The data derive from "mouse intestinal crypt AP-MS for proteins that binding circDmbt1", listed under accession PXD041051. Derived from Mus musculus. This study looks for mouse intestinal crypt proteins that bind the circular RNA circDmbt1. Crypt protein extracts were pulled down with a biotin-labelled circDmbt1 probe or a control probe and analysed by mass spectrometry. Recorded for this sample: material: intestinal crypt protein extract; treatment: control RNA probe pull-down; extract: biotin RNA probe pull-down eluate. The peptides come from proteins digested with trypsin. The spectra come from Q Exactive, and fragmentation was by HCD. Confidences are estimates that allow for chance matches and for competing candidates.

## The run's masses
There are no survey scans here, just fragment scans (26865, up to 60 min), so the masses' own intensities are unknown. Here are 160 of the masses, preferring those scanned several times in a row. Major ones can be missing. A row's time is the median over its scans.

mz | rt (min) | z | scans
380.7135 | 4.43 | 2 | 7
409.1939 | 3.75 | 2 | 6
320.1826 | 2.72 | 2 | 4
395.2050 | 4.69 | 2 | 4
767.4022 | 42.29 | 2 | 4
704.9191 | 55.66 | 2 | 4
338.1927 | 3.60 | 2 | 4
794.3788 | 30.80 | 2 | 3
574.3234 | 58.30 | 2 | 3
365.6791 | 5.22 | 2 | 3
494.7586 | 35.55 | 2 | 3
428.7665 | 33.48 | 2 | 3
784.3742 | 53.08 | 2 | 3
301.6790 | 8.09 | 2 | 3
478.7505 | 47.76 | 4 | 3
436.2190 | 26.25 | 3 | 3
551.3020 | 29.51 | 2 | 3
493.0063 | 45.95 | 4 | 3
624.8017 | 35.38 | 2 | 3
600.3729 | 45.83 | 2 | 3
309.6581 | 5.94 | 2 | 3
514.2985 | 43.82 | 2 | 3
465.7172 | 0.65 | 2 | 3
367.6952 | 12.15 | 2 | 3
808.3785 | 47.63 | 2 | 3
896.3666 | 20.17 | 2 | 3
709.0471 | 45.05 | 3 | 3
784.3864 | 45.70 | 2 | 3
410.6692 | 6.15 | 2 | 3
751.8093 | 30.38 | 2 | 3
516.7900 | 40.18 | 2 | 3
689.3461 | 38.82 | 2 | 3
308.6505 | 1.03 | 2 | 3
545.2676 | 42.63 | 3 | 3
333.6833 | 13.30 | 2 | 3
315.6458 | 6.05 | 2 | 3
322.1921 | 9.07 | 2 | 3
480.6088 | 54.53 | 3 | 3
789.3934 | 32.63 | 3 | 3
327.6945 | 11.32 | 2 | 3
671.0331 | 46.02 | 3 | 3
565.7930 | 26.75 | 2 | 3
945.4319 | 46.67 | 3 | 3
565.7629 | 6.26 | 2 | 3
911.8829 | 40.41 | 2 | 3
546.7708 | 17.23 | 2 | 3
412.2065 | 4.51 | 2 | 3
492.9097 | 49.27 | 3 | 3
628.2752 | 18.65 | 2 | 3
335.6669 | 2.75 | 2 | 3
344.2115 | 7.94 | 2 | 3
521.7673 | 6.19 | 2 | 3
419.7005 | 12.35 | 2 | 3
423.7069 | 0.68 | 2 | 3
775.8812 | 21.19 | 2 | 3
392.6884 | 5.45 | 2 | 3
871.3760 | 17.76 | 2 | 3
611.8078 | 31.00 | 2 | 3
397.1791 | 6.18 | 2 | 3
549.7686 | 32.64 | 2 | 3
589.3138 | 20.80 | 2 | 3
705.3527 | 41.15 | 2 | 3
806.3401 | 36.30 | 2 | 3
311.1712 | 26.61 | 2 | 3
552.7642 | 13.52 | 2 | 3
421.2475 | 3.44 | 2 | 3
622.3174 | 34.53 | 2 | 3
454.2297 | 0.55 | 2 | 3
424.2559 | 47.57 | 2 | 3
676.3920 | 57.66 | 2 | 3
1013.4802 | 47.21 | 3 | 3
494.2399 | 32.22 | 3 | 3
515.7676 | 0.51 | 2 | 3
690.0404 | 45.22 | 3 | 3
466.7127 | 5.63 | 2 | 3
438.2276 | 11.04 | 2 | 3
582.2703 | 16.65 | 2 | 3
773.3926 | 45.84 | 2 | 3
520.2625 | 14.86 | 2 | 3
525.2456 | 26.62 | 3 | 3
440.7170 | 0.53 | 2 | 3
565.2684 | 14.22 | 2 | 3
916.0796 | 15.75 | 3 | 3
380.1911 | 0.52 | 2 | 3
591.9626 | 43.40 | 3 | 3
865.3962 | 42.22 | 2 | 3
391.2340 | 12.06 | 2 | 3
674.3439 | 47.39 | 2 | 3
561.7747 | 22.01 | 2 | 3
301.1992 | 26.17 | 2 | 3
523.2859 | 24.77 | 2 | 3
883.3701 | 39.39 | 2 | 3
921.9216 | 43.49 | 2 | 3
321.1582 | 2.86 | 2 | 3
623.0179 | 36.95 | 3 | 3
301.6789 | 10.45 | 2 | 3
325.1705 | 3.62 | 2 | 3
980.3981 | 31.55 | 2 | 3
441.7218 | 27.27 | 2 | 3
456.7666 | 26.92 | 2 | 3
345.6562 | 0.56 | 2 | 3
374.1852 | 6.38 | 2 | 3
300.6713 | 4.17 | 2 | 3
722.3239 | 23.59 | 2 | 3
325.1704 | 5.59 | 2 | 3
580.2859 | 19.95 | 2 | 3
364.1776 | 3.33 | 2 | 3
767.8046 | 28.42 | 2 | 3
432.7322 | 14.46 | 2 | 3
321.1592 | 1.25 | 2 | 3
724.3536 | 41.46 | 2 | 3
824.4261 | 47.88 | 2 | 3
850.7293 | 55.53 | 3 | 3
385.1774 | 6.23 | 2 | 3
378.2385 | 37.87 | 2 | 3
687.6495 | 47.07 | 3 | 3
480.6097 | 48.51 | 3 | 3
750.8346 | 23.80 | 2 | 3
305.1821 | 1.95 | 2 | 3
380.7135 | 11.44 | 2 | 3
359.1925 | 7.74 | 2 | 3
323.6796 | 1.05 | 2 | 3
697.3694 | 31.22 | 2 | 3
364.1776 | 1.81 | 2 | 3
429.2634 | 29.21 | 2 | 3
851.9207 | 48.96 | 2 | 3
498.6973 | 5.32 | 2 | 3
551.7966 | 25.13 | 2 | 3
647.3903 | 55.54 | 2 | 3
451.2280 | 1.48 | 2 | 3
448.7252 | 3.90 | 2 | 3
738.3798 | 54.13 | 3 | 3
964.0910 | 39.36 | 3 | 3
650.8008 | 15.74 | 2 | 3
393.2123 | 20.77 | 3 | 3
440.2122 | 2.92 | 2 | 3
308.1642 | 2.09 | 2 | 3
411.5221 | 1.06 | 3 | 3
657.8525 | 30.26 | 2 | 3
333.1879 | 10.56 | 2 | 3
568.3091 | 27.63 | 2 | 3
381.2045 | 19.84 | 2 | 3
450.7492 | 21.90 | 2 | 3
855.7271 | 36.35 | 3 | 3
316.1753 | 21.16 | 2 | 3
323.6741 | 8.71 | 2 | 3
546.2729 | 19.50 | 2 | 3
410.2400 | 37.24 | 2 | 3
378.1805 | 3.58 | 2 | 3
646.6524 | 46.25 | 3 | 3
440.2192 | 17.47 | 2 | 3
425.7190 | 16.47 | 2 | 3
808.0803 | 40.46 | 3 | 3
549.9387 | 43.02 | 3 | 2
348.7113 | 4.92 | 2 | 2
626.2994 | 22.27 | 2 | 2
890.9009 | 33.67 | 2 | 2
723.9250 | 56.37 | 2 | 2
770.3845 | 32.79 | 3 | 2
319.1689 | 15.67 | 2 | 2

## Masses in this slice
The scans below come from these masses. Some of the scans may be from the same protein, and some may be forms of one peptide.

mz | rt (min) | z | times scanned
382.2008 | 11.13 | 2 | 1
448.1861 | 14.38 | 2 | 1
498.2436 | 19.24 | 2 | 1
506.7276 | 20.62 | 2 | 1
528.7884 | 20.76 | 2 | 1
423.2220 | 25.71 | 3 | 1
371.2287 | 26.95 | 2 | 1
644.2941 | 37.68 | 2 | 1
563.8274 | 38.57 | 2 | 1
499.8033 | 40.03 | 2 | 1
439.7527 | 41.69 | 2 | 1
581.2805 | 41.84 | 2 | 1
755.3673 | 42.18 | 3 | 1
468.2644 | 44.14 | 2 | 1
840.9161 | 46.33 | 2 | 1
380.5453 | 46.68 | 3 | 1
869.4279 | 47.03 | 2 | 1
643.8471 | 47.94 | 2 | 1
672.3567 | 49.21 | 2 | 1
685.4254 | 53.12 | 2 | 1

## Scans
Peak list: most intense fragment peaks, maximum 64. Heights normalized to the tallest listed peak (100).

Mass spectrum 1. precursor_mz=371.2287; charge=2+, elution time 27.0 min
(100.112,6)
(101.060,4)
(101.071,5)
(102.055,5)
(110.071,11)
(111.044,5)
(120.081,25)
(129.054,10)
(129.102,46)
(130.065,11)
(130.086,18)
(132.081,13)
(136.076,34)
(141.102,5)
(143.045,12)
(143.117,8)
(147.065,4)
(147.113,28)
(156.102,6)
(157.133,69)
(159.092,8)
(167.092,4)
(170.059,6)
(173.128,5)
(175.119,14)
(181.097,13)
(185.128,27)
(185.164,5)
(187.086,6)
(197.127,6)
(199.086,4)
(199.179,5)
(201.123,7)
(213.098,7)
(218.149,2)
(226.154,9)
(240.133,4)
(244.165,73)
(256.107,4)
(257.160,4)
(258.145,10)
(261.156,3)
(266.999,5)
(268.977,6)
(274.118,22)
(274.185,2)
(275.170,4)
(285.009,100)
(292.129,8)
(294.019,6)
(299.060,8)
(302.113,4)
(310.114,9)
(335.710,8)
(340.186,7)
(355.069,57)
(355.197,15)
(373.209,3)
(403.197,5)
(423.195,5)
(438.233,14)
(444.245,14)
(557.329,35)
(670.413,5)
Interpretation: ALLAEPK
Estimated probability: 99%
Fragment annotation:
244.165 → y2
157.133 → a2
129.102 → y1-18
557.329 → y5
147.113 → y1
185.128 → b2
130.086 → y1-17
355.197 → y3-18
444.245 → y4
226.154 → y2-18
335.710 → y6(2+)
102.055 → imm. E
670.413 → y6
373.209 → y3

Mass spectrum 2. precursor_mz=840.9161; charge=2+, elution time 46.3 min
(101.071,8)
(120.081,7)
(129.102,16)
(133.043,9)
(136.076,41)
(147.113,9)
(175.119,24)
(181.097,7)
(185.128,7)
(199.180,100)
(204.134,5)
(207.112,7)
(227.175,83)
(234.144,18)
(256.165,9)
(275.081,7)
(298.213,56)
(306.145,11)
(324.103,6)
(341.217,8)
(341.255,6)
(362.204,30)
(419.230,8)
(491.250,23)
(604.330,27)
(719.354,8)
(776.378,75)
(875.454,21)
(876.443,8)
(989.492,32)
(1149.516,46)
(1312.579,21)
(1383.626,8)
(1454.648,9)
Interpretation: LIAAYC(+57.02)NVGDIEGASK
Estimated probability: 99%
Fragment annotation:
199.180 → a2
227.175 → b2
776.378 → y8
298.213 → b3
1149.516 → y11
136.076 → imm. Y
989.492 → y10
362.204 → y4
604.330 → y6
491.250 → y5
1312.579 → y12
875.454 → y9
234.144 → y2
129.102 → y1-18
306.145 → internal AAY
1454.648 → y14
133.043 → imm. C(cam)
256.165 → internal IAA
147.113 → y1
419.230 → internal IAAY
1383.626 → y13
719.354 → y7
275.081 → internal C(+57.02)N
185.128 → internal IA
324.103 → internal YC(+57.02)

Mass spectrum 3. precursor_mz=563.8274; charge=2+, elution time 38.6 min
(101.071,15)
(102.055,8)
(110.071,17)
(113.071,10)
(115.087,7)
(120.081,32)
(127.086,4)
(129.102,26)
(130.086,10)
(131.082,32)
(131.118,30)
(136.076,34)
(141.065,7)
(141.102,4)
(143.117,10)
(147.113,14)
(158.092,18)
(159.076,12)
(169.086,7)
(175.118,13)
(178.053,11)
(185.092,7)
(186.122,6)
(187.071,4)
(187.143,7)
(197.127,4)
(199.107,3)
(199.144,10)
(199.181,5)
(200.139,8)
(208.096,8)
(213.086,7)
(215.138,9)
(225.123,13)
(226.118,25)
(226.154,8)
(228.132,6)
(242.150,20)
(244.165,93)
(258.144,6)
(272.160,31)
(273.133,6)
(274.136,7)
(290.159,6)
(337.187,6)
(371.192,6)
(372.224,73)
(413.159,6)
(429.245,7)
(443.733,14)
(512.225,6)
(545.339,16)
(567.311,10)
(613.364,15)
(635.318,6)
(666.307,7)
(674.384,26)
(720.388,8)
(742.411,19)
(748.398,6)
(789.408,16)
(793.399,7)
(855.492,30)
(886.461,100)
Interpretation: (+57.02)-TLIEAGLPQK
Estimated probability: 85%
Fragment annotation:
244.165 → a2
372.224 → y3
131.082 → a1
272.160 → b2
855.492 → y8
129.102 → y1-18
242.150 → internal AGL
742.411 → y7
613.364 → y6
101.071 → imm. Q
147.113 → y1
159.076 → b1
130.086 → y1-17
567.311 → b5-18
102.055 → imm. E
258.144 → y2-17
371.192 → internal IEAG

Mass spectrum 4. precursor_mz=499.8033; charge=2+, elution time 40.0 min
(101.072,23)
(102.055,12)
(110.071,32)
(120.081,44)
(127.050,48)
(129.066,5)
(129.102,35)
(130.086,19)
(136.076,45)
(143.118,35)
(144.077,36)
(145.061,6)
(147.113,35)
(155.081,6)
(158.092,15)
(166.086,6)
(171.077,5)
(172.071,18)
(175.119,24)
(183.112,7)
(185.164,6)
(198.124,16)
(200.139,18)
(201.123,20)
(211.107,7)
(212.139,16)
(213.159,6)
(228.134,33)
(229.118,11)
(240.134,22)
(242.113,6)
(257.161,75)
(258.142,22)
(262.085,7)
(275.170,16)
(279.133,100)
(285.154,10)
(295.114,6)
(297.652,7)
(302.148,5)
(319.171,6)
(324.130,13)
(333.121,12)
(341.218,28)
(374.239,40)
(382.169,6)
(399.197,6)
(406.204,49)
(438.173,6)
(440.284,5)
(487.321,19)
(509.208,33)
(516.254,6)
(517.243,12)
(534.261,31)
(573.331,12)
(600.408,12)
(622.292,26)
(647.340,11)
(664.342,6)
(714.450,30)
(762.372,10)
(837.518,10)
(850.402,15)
Interpretation: (+57.02)-NINLIVQK
Estimated probability: 90%
Fragment annotation:
257.161 → a2
374.239 → y3
144.077 → a1
147.113 → y1
129.102 → y1-18
714.450 → y6
341.218 → internal INL
101.072 → imm. Q
258.142 → y2-17
130.086 → y1-17
487.321 → y4
172.071 → b1
275.170 → y2
600.408 → y5
285.154 → b2
399.197 → b3
382.169 → b3-17
440.284 → internal NLIV

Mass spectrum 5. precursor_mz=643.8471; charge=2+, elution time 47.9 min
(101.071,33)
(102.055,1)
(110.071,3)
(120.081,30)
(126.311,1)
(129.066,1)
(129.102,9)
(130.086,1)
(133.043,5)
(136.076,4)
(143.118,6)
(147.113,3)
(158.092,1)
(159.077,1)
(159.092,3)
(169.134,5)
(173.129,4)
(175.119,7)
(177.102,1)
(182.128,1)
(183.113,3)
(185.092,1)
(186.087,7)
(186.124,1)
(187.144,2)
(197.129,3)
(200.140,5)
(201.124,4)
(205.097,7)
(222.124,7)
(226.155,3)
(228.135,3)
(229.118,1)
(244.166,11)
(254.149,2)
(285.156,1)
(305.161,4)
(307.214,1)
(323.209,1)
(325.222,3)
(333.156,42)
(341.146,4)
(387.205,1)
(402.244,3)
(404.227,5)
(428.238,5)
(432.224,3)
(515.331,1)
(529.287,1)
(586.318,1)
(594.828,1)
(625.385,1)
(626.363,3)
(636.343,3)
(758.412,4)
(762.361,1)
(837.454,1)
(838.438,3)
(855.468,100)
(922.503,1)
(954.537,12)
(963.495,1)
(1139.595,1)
Interpretation: FGQVPDQLGGLR
Estimated probability: 99%
Fragment annotation:
855.468 → y8
333.156 → b3
101.071 → imm. Q
120.081 → imm. F
954.537 → y9
186.087 → internal GQ
205.097 → b2
175.119 → y1
428.238 → y8(2+)
404.227 → a4
200.140 → internal QV-28
169.134 → internal VP-28
305.161 → a3
758.412 → y7
341.146 → internal PDQ
838.438 → y8-17
402.244 → y4
228.135 → internal QV
626.363 → y6-17
432.224 → b4
197.129 → internal VP
515.331 → y5
285.156 → internal GQV
177.102 → a2
158.092 → y1-17
837.454 → y8-18

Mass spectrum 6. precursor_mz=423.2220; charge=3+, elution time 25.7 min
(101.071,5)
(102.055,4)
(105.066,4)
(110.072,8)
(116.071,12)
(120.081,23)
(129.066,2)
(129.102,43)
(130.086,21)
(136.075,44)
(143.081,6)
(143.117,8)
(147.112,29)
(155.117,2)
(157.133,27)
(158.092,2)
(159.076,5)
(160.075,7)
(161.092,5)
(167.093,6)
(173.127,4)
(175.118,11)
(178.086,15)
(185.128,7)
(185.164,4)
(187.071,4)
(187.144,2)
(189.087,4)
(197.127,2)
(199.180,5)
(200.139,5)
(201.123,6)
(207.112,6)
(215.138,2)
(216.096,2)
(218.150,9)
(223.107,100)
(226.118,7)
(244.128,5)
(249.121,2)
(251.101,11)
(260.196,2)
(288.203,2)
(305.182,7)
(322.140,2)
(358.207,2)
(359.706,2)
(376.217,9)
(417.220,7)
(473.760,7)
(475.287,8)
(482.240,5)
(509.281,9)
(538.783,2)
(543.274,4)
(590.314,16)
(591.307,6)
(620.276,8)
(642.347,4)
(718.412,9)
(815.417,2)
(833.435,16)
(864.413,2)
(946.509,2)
Interpretation: SYALDKDVASAK
Estimated probability: 99%
Fragment annotation:
223.107 → a2
136.075 → imm. Y
129.102 → y1-18
147.112 → y1
157.133 → internal AL-28
130.086 → y1-17
833.435 → y8
590.314 → y6
251.101 → b2
509.281 → y10(2+)
218.150 → y2
376.217 → y4
718.412 → y7
475.287 → y5
473.760 → y9(2+)
417.220 → y8(2+)
305.182 → y3
185.128 → internal AL
201.123 → y2-17
482.240 → b9(2+)
159.076 → internal AS
200.139 → y2-18
244.128 → internal DK
358.207 → y4-18
359.706 → y7(2+)
815.417 → y8-18
946.509 → y9
322.140 → b3

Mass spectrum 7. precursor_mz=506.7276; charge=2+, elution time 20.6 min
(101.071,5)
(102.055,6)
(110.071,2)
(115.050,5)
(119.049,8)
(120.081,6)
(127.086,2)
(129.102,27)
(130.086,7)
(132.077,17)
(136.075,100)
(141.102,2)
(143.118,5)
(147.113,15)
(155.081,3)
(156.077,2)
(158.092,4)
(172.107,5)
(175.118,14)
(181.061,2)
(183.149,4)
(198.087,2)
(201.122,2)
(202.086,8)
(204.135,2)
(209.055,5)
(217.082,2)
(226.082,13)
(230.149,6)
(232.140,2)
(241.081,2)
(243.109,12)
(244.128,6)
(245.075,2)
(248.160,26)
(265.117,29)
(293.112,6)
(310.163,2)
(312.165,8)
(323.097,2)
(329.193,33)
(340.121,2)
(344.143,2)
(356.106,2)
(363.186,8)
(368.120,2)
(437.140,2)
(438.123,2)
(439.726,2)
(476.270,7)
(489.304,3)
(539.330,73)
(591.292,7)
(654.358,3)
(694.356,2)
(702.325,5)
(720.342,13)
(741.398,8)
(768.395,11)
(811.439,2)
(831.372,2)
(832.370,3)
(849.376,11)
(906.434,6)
Interpretation: YEEDLDTK
Estimated probability: 99%
Fragment annotation:
136.075 → imm. Y
265.117 → a2
129.102 → y1-18
248.160 → y2
147.113 → y1
720.342 → y6
849.376 → y7
363.186 → y3
476.270 → y4
591.292 → y5
130.086 → y1-17
293.112 → b2
102.055 → imm. E
230.149 → y2-18
702.325 → y6-18
831.372 → y7-18
245.075 → internal ED
217.082 → internal DT
344.143 → internal DLD
Further peaks fit a co-eluting peptide: NQNDPLPGR (2+), giving y1 175.118, y2 232.140, b2 243.109, y3 329.193, y5 539.330, y6 654.358, y7 768.395

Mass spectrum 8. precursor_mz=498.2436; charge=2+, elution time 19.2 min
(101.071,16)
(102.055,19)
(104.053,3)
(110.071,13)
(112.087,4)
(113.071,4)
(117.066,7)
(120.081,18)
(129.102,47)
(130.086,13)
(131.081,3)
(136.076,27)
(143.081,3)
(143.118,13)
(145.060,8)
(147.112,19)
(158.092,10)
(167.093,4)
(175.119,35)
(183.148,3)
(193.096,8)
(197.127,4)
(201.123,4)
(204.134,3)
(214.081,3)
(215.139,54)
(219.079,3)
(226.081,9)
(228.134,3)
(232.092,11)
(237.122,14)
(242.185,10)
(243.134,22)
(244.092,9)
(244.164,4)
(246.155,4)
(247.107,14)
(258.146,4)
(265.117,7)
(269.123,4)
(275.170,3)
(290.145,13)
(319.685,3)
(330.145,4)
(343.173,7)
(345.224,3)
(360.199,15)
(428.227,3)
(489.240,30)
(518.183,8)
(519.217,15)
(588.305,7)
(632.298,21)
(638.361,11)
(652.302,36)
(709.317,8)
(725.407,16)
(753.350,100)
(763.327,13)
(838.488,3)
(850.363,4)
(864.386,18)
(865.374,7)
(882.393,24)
Interpretation: LETYENAR
Estimated probability: 99%
Fragment annotation:
753.350 → y6
215.139 → a2
652.302 → y5
175.119 → y1
489.240 → y4
136.076 → imm. Y
882.393 → y7
243.134 → b2
102.055 → imm. E
864.386 → y7-18
360.199 → y3
237.122 → internal TY-28
247.107 → internal TY-18
158.092 → y1-17
226.081 → internal EN-18
244.092 → internal EN
865.374 → y7-17
343.173 → y3-17
265.117 → internal TY
246.155 → y2
112.087 → imm. R-17

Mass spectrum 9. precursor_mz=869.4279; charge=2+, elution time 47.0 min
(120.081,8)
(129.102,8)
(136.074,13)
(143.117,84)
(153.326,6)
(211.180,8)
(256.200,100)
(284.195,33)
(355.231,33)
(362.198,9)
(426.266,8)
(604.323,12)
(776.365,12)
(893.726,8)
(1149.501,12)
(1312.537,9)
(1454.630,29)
Interpretation: (+57.02)-LIAAYC(+57.02)NVGDIEGASK
Estimated probability: 35%
Fragment annotation:
256.200 → a2
143.117 → a1
355.231 → b3
284.195 → b2
1454.630 → y14
136.074 → imm. Y
1149.501 → y11
604.323 → y6
776.365 → y8
362.198 → y4
129.102 → y1-18
426.266 → b4

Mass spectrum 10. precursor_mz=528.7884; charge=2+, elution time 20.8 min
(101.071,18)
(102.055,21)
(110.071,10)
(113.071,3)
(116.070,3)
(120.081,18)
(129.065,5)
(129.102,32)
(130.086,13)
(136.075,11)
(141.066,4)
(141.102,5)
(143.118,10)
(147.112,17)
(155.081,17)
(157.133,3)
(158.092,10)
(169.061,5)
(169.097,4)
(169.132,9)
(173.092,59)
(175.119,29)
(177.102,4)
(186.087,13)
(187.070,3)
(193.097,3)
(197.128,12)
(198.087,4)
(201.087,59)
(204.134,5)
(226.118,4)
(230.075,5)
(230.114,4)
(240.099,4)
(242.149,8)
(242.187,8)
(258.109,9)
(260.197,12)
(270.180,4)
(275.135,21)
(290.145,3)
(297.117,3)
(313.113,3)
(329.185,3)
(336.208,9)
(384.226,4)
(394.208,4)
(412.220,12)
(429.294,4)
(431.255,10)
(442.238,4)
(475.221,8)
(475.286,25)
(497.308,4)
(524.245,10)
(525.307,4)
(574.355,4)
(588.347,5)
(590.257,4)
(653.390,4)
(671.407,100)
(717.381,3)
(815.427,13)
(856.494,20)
Interpretation: AEGQPVGSALK
Estimated probability: 99%
Fragment annotation:
671.407 → y7
173.092 → a2
201.087 → b2
129.102 → y1-18
475.286 → y5
102.055 → imm. E
856.494 → y9
101.071 → imm. Q
147.112 → y1
130.086 → y1-17
186.087 → internal GQ
197.128 → internal PV
412.220 → internal PVGSA
260.197 → y2
158.092 → internal GQ-28
169.132 → internal PV-28
336.208 → y7(2+)
258.109 → b3
242.187 → y2-18
169.061 → internal EG-18
226.118 → internal QP
240.099 → b3-18
230.114 → a3
574.355 → y6
187.070 → internal EG

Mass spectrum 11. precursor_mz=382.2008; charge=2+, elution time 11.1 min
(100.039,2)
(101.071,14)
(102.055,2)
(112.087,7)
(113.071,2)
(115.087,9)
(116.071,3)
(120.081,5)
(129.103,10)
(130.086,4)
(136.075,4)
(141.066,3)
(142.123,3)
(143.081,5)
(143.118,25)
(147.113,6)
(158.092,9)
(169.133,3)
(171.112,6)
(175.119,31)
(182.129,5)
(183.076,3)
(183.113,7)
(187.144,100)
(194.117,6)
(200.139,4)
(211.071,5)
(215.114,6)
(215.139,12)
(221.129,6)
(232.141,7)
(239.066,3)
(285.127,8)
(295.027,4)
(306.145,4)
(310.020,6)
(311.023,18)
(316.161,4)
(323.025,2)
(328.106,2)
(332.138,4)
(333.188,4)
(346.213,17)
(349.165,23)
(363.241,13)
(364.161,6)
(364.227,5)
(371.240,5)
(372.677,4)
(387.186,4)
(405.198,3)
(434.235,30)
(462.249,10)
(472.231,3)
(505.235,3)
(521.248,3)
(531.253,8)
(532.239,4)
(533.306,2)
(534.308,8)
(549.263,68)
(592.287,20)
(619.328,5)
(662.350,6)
Interpretation: TLDTTGR
Estimated probability: 99%
Fragment annotation:
187.144 → a2
549.263 → y5
175.119 → y1
434.235 → y4
215.139 → b2
158.092 → y1-17
531.253 → y5-18
112.087 → imm. R-17
232.141 → y2
215.114 → y2-17
662.350 → y6
532.239 → y5-17
316.161 → y3-17
333.188 → y3

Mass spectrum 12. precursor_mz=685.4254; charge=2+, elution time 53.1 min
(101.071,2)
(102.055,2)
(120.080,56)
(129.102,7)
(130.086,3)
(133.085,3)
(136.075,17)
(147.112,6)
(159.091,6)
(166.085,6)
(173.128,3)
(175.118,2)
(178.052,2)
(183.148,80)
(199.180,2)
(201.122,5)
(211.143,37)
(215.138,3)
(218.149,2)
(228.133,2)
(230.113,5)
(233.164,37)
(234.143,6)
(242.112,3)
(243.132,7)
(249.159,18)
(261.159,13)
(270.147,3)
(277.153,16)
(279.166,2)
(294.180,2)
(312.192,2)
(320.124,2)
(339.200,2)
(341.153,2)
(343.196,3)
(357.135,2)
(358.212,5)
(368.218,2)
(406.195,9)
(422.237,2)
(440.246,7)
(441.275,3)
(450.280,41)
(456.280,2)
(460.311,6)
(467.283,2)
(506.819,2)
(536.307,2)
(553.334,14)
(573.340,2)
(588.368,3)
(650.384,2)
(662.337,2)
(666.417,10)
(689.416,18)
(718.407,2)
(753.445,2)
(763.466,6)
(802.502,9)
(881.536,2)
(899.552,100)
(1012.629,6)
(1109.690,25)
Interpretation: FLPLPLTQLLSK
Estimated probability: 99%
Fragment annotation:
899.552 → y8
183.148 → internal LP-28
120.080 → imm. F
450.280 → y8(2+)
233.164 → a2
211.143 → internal LP
1109.690 → y10
689.416 → y6
553.334 → internal PLTQL
261.159 → b2
666.417 → internal PLTQLL
802.502 → y7
440.246 → internal PLTQ
129.102 → y1-18
460.311 → y4
234.143 → y2
147.112 → y1
1012.629 → y9
358.212 → b3
230.113 → internal TQ
201.122 → internal LS
441.275 → y8-18(2+)
215.138 → internal LT
588.368 → y5
343.196 → internal LTQ
130.086 → y1-17
173.128 → internal LS-28
312.192 → internal PLT
881.536 → y8-18
101.071 → imm. Q
456.280 → internal LTQL
294.180 → internal PLT-18
506.819 → y9(2+)
650.384 → internal PLPLTQ

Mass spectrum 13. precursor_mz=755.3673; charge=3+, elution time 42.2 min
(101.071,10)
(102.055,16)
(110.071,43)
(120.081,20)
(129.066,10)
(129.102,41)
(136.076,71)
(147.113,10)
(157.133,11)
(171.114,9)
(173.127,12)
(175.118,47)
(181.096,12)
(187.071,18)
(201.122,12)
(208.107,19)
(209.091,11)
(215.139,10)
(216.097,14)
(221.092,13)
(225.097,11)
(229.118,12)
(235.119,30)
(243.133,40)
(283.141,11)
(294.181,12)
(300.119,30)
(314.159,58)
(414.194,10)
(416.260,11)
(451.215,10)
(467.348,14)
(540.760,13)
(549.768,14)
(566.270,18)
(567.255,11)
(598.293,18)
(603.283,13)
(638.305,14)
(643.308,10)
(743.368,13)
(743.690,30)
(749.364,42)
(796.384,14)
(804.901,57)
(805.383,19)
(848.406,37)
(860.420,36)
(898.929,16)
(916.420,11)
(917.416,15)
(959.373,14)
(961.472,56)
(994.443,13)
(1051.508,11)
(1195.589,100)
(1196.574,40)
Interpretation: QPLETSPSQTPHTWEEAGLR
Estimated probability: 90%
Fragment annotation:
1195.589 → y10
961.472 → y8
175.118 → y1
110.071 → imm. H
749.364 → prec-18(3+)
243.133 → internal LE
848.406 → y15(2+)
860.420 → y7
235.119 → internal PH
208.107 → b2-18
598.293 → y10(2+)
898.929 → y16(2+)
102.055 → imm. E
796.384 → y14-17(2+)
549.768 → y9(2+)
216.097 → internal SQ
540.760 → y9-18(2+)
1051.508 → b10-18
209.091 → b2-17
416.260 → y4
451.215 → b4-17
215.139 → internal LE-28
643.308 → b12-18(2+)
414.194 → internal PSQT
101.071 → a1
129.066 → internal AG
171.114 → internal GL

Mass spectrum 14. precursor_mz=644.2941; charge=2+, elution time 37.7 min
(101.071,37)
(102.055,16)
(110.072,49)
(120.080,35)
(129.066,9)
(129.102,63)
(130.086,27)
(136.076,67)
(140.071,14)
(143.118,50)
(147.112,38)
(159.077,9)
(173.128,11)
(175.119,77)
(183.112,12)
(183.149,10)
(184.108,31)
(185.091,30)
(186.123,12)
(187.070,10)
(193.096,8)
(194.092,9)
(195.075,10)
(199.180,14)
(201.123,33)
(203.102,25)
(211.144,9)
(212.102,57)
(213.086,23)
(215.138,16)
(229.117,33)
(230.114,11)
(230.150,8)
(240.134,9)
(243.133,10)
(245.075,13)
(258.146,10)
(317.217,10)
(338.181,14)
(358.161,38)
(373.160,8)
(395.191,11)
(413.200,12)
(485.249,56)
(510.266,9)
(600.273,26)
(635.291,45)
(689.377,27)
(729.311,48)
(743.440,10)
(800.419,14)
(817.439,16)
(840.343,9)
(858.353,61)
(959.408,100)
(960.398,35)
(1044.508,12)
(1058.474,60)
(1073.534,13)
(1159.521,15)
Interpretation: QTVTEEDFYR
Estimated probability: 99%
Fragment annotation:
959.408 → y7
175.119 → y1
136.076 → imm. Y
858.353 → y6
1058.474 → y8
212.102 → b2-18
485.249 → y3
729.311 → y5
635.291 → prec-18(2+)
101.071 → a1
120.080 → imm. F
201.123 → internal TV
600.273 → y4
213.086 → b2-17
102.055 → imm. E
1159.521 → y9
338.181 → y2
245.075 → internal ED
183.112 → internal TV-18
413.200 → b4-17
173.128 → internal TV-28
230.114 → b2
840.343 → y6-18

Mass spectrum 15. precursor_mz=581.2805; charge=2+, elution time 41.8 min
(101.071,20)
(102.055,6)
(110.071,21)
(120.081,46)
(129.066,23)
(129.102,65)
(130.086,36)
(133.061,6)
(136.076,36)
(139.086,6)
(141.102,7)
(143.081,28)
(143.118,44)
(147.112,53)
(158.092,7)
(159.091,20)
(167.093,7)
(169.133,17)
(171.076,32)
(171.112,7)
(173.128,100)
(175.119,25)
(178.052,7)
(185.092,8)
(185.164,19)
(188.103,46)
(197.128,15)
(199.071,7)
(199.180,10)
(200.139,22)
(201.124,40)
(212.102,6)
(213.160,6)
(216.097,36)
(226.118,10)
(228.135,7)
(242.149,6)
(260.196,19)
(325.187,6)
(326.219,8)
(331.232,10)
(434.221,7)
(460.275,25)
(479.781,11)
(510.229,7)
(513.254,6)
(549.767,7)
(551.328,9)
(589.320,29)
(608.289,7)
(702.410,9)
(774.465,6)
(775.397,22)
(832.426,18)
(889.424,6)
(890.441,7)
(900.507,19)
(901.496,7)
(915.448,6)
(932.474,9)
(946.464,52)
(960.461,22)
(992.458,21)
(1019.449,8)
Interpretation: NTGNWEEALK
Estimated probability: 99%
Fragment annotation:
129.102 → y1-18
147.112 → y1
946.464 → y8
188.103 → a2
216.097 → b2
130.086 → y1-17
589.320 → y5
460.275 → y4
775.397 → y6
159.091 → imm. W
260.196 → y2
331.232 → y3
199.071 → b2-17
102.055 → imm. E

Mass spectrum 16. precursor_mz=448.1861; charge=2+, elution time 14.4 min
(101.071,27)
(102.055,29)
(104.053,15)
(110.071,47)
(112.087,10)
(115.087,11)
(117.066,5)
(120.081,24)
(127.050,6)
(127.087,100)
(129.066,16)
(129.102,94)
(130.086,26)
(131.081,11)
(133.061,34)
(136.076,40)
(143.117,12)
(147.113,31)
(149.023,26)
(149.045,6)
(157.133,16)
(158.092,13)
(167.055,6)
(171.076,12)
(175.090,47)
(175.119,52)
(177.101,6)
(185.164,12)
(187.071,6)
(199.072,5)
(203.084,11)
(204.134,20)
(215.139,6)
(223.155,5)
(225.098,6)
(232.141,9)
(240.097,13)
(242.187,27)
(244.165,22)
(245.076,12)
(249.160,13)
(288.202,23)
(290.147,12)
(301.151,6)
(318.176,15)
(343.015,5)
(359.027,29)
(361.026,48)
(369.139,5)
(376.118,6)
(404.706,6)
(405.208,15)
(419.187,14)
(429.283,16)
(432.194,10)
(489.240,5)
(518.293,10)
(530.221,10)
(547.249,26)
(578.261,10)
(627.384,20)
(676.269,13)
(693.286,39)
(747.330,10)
Interpretation: AMDEMNGK
Estimated probability: 80%
Fragment annotation:
129.102 → y1-18
175.090 → a2
693.286 → y6
147.113 → y1
102.055 → imm. E
130.086 → y1-17
204.134 → y2
318.176 → y3
104.053 → imm. M
203.084 → b2
578.261 → y5
432.194 → y4-17
301.151 → y3-17

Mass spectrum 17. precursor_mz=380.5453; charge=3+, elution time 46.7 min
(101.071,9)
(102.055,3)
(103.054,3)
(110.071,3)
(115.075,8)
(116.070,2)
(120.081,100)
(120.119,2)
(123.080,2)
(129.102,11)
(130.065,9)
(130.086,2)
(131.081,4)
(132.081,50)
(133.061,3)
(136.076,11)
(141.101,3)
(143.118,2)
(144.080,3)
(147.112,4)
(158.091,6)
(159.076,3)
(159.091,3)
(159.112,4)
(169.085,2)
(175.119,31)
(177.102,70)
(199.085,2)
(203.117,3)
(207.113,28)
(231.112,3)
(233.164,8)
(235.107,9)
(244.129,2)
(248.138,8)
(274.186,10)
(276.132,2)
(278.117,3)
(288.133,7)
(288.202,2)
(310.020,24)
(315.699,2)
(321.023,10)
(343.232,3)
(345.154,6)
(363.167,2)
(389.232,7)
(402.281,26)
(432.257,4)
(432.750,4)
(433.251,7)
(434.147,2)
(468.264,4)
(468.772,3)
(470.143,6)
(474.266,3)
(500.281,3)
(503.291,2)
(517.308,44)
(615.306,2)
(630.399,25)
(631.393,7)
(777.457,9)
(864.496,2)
Interpretation: FSQFIDVKR
Estimated probability: 99%
Fragment annotation:
120.081 → imm. F
517.308 → y4
175.119 → y1
207.113 → a2
402.281 → y3
630.399 → y5
101.071 → imm. Q
235.107 → b2
777.457 → y6
248.138 → internal QF-28
389.232 → y6(2+)
345.154 → b3-18
158.091 → y1-17
500.281 → y4-17
276.132 → internal QF
363.167 → b3
315.699 → y5(2+)

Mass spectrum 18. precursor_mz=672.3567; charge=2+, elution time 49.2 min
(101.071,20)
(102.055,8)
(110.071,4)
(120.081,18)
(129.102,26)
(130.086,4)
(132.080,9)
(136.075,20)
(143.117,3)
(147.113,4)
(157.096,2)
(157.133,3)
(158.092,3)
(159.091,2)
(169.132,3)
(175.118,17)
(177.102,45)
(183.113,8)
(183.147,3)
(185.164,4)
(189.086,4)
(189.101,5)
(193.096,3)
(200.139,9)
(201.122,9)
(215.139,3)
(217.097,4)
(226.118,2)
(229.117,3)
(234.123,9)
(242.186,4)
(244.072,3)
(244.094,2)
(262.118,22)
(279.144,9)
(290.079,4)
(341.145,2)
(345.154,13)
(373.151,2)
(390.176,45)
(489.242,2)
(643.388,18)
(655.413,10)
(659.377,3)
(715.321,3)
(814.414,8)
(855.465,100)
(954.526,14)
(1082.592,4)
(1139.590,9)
Interpretation: (+57.02)-FGQVPDQLGGLR
Estimated probability: 35%
Fragment annotation:
855.465 → y8
177.102 → a1
390.176 → b3
262.118 → b2
101.071 → imm. Q
120.081 → imm. F
643.388 → y6
175.118 → y1
954.526 → y9
234.123 → a2
1082.592 → y10
158.092 → y1-17
341.145 → internal PDQ
489.242 → b4
244.094 → internal DQ
373.151 → b3-17

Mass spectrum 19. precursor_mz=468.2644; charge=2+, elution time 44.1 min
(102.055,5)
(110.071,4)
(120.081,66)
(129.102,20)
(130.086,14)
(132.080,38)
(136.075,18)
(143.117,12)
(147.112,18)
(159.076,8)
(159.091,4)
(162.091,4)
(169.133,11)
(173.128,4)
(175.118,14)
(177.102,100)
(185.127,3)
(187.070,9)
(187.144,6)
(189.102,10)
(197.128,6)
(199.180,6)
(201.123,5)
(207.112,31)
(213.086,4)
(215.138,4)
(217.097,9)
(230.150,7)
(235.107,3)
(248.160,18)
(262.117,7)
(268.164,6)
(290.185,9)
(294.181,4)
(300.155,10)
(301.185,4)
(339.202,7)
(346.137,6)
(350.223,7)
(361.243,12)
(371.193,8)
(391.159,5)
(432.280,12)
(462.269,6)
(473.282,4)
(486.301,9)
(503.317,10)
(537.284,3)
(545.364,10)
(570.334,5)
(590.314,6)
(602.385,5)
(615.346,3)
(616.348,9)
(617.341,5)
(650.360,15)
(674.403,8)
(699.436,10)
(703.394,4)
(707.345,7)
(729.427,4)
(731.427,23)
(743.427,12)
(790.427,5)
Interpretation: (+57.02)-FGELALTK
Estimated probability: 90%
Fragment annotation:
177.102 → a1
120.081 → imm. F
731.427 → y7
129.102 → y1-18
248.160 → y2
147.112 → y1
130.086 → y1-17
432.280 → y4
361.243 → y3
545.364 → y5
300.155 → internal GEL
187.070 → internal GE
371.193 → internal GELA
674.403 → y6
159.076 → internal GE-28
230.150 → y2-18
262.117 → b2
187.144 → internal LT-28
197.128 → internal LT-18
391.159 → b3
102.055 → imm. E
215.138 → internal LT
185.127 → internal LA

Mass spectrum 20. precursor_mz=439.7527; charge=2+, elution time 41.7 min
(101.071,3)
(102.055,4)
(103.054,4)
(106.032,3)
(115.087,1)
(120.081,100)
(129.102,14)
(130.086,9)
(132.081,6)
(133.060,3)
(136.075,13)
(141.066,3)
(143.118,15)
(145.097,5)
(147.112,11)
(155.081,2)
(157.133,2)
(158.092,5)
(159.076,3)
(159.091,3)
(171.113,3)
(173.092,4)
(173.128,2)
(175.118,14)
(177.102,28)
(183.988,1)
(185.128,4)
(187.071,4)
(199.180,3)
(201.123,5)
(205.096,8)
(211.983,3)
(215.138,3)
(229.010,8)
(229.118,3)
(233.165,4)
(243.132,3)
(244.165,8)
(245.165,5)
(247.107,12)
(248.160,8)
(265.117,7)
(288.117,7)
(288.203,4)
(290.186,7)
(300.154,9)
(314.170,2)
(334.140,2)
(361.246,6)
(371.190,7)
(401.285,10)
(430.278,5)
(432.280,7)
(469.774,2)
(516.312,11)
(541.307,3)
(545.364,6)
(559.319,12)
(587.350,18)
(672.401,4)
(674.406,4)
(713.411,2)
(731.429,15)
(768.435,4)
Compared with scan 19, the neutral mass is about 57.02 Da lighter. Shared peaks include that scan's y1, y2, y3, y4, y5, y6 and y7. Shifted by that mass: that scan's b2 to 205.096, b3 to 334.140.
Interpretation: FGELALTK
Estimated probability: 99%
Fragment annotation:
120.081 → imm. F
177.102 → a2
731.429 → y7
129.102 → y1-18
147.112 → y1
130.086 → y1-17
300.154 → internal GEL
205.096 → b2
248.160 → y2
432.280 → y4
371.190 → internal GELA
361.246 → y3
545.364 → y5
187.071 → internal GE
674.406 → y6
102.055 → imm. E
185.128 → internal LA
159.076 → internal GE-28
215.138 → internal LT
243.132 → internal EL
334.140 → b3
713.411 → y7-18
157.133 → internal LA-28
314.170 → internal ELA

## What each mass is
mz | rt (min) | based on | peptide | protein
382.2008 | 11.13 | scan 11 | TLDTTGR | Cpt1a
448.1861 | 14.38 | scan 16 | AMDEMNGK (uncertain) | Hnrnpr, if the peptide is right
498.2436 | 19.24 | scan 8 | LETYENAR | Prpf6
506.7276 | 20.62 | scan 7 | YEEDLDTK | Mrm3
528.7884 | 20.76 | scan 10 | AEGQPVGSALK | Lrpprc
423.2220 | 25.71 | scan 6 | SYALDKDVASAK | Lrpprc
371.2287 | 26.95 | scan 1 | ALLAEPK | Rbm45
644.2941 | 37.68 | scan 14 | QTVTEEDFYR | Cel
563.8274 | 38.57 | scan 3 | (+57.02)-TLIEAGLPQK | Hnrnpr
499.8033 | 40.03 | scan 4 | (+57.02)-NINLIVQK | Ap2b1 (or a close relative)
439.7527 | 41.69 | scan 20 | FGELALTK | Hadha
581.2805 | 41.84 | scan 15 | NTGNWEEALK | Trmt10c
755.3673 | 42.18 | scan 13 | QPLETSPSQTPHTWEEAGLR | Mrm3
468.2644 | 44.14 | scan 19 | (+57.02)-FGELALTK | Hadha
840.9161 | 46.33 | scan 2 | LIAAYC(+57.02)NVGDIEGASK | Lrpprc
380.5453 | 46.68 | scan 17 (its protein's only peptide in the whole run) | FSQFIDVKR | Cers5 (rests on one peptide)
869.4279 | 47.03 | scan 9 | (+57.02)-LIAAYC(+57.02)NVGDIEGASK (only a guess) | Lrpprc, if the peptide is right
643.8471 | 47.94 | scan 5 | FGQVPDQLGGLR | Preb
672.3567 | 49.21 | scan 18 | (+57.02)-FGQVPDQLGGLR (only a guess) | Preb, if the peptide is right
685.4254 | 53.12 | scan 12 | FLPLPLTQLLSK | Retsat

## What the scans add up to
- Scans 2, 6 and 10: 3 peptides of Leucine-rich PPR motif-containing protein, mitochondrial (Lrpprc, Q6PB66). These scans cover residues 202-217, 672-682 and 1325-1336 of its 1392 residues. Scan 9 may belong here too.
- Scans 7 and 13: 2 peptides of rRNA methyltransferase 3, mitochondrial (Mrm3, Q5ND52). These scans cover residues 74-93 and 319-326 of its 418 residues.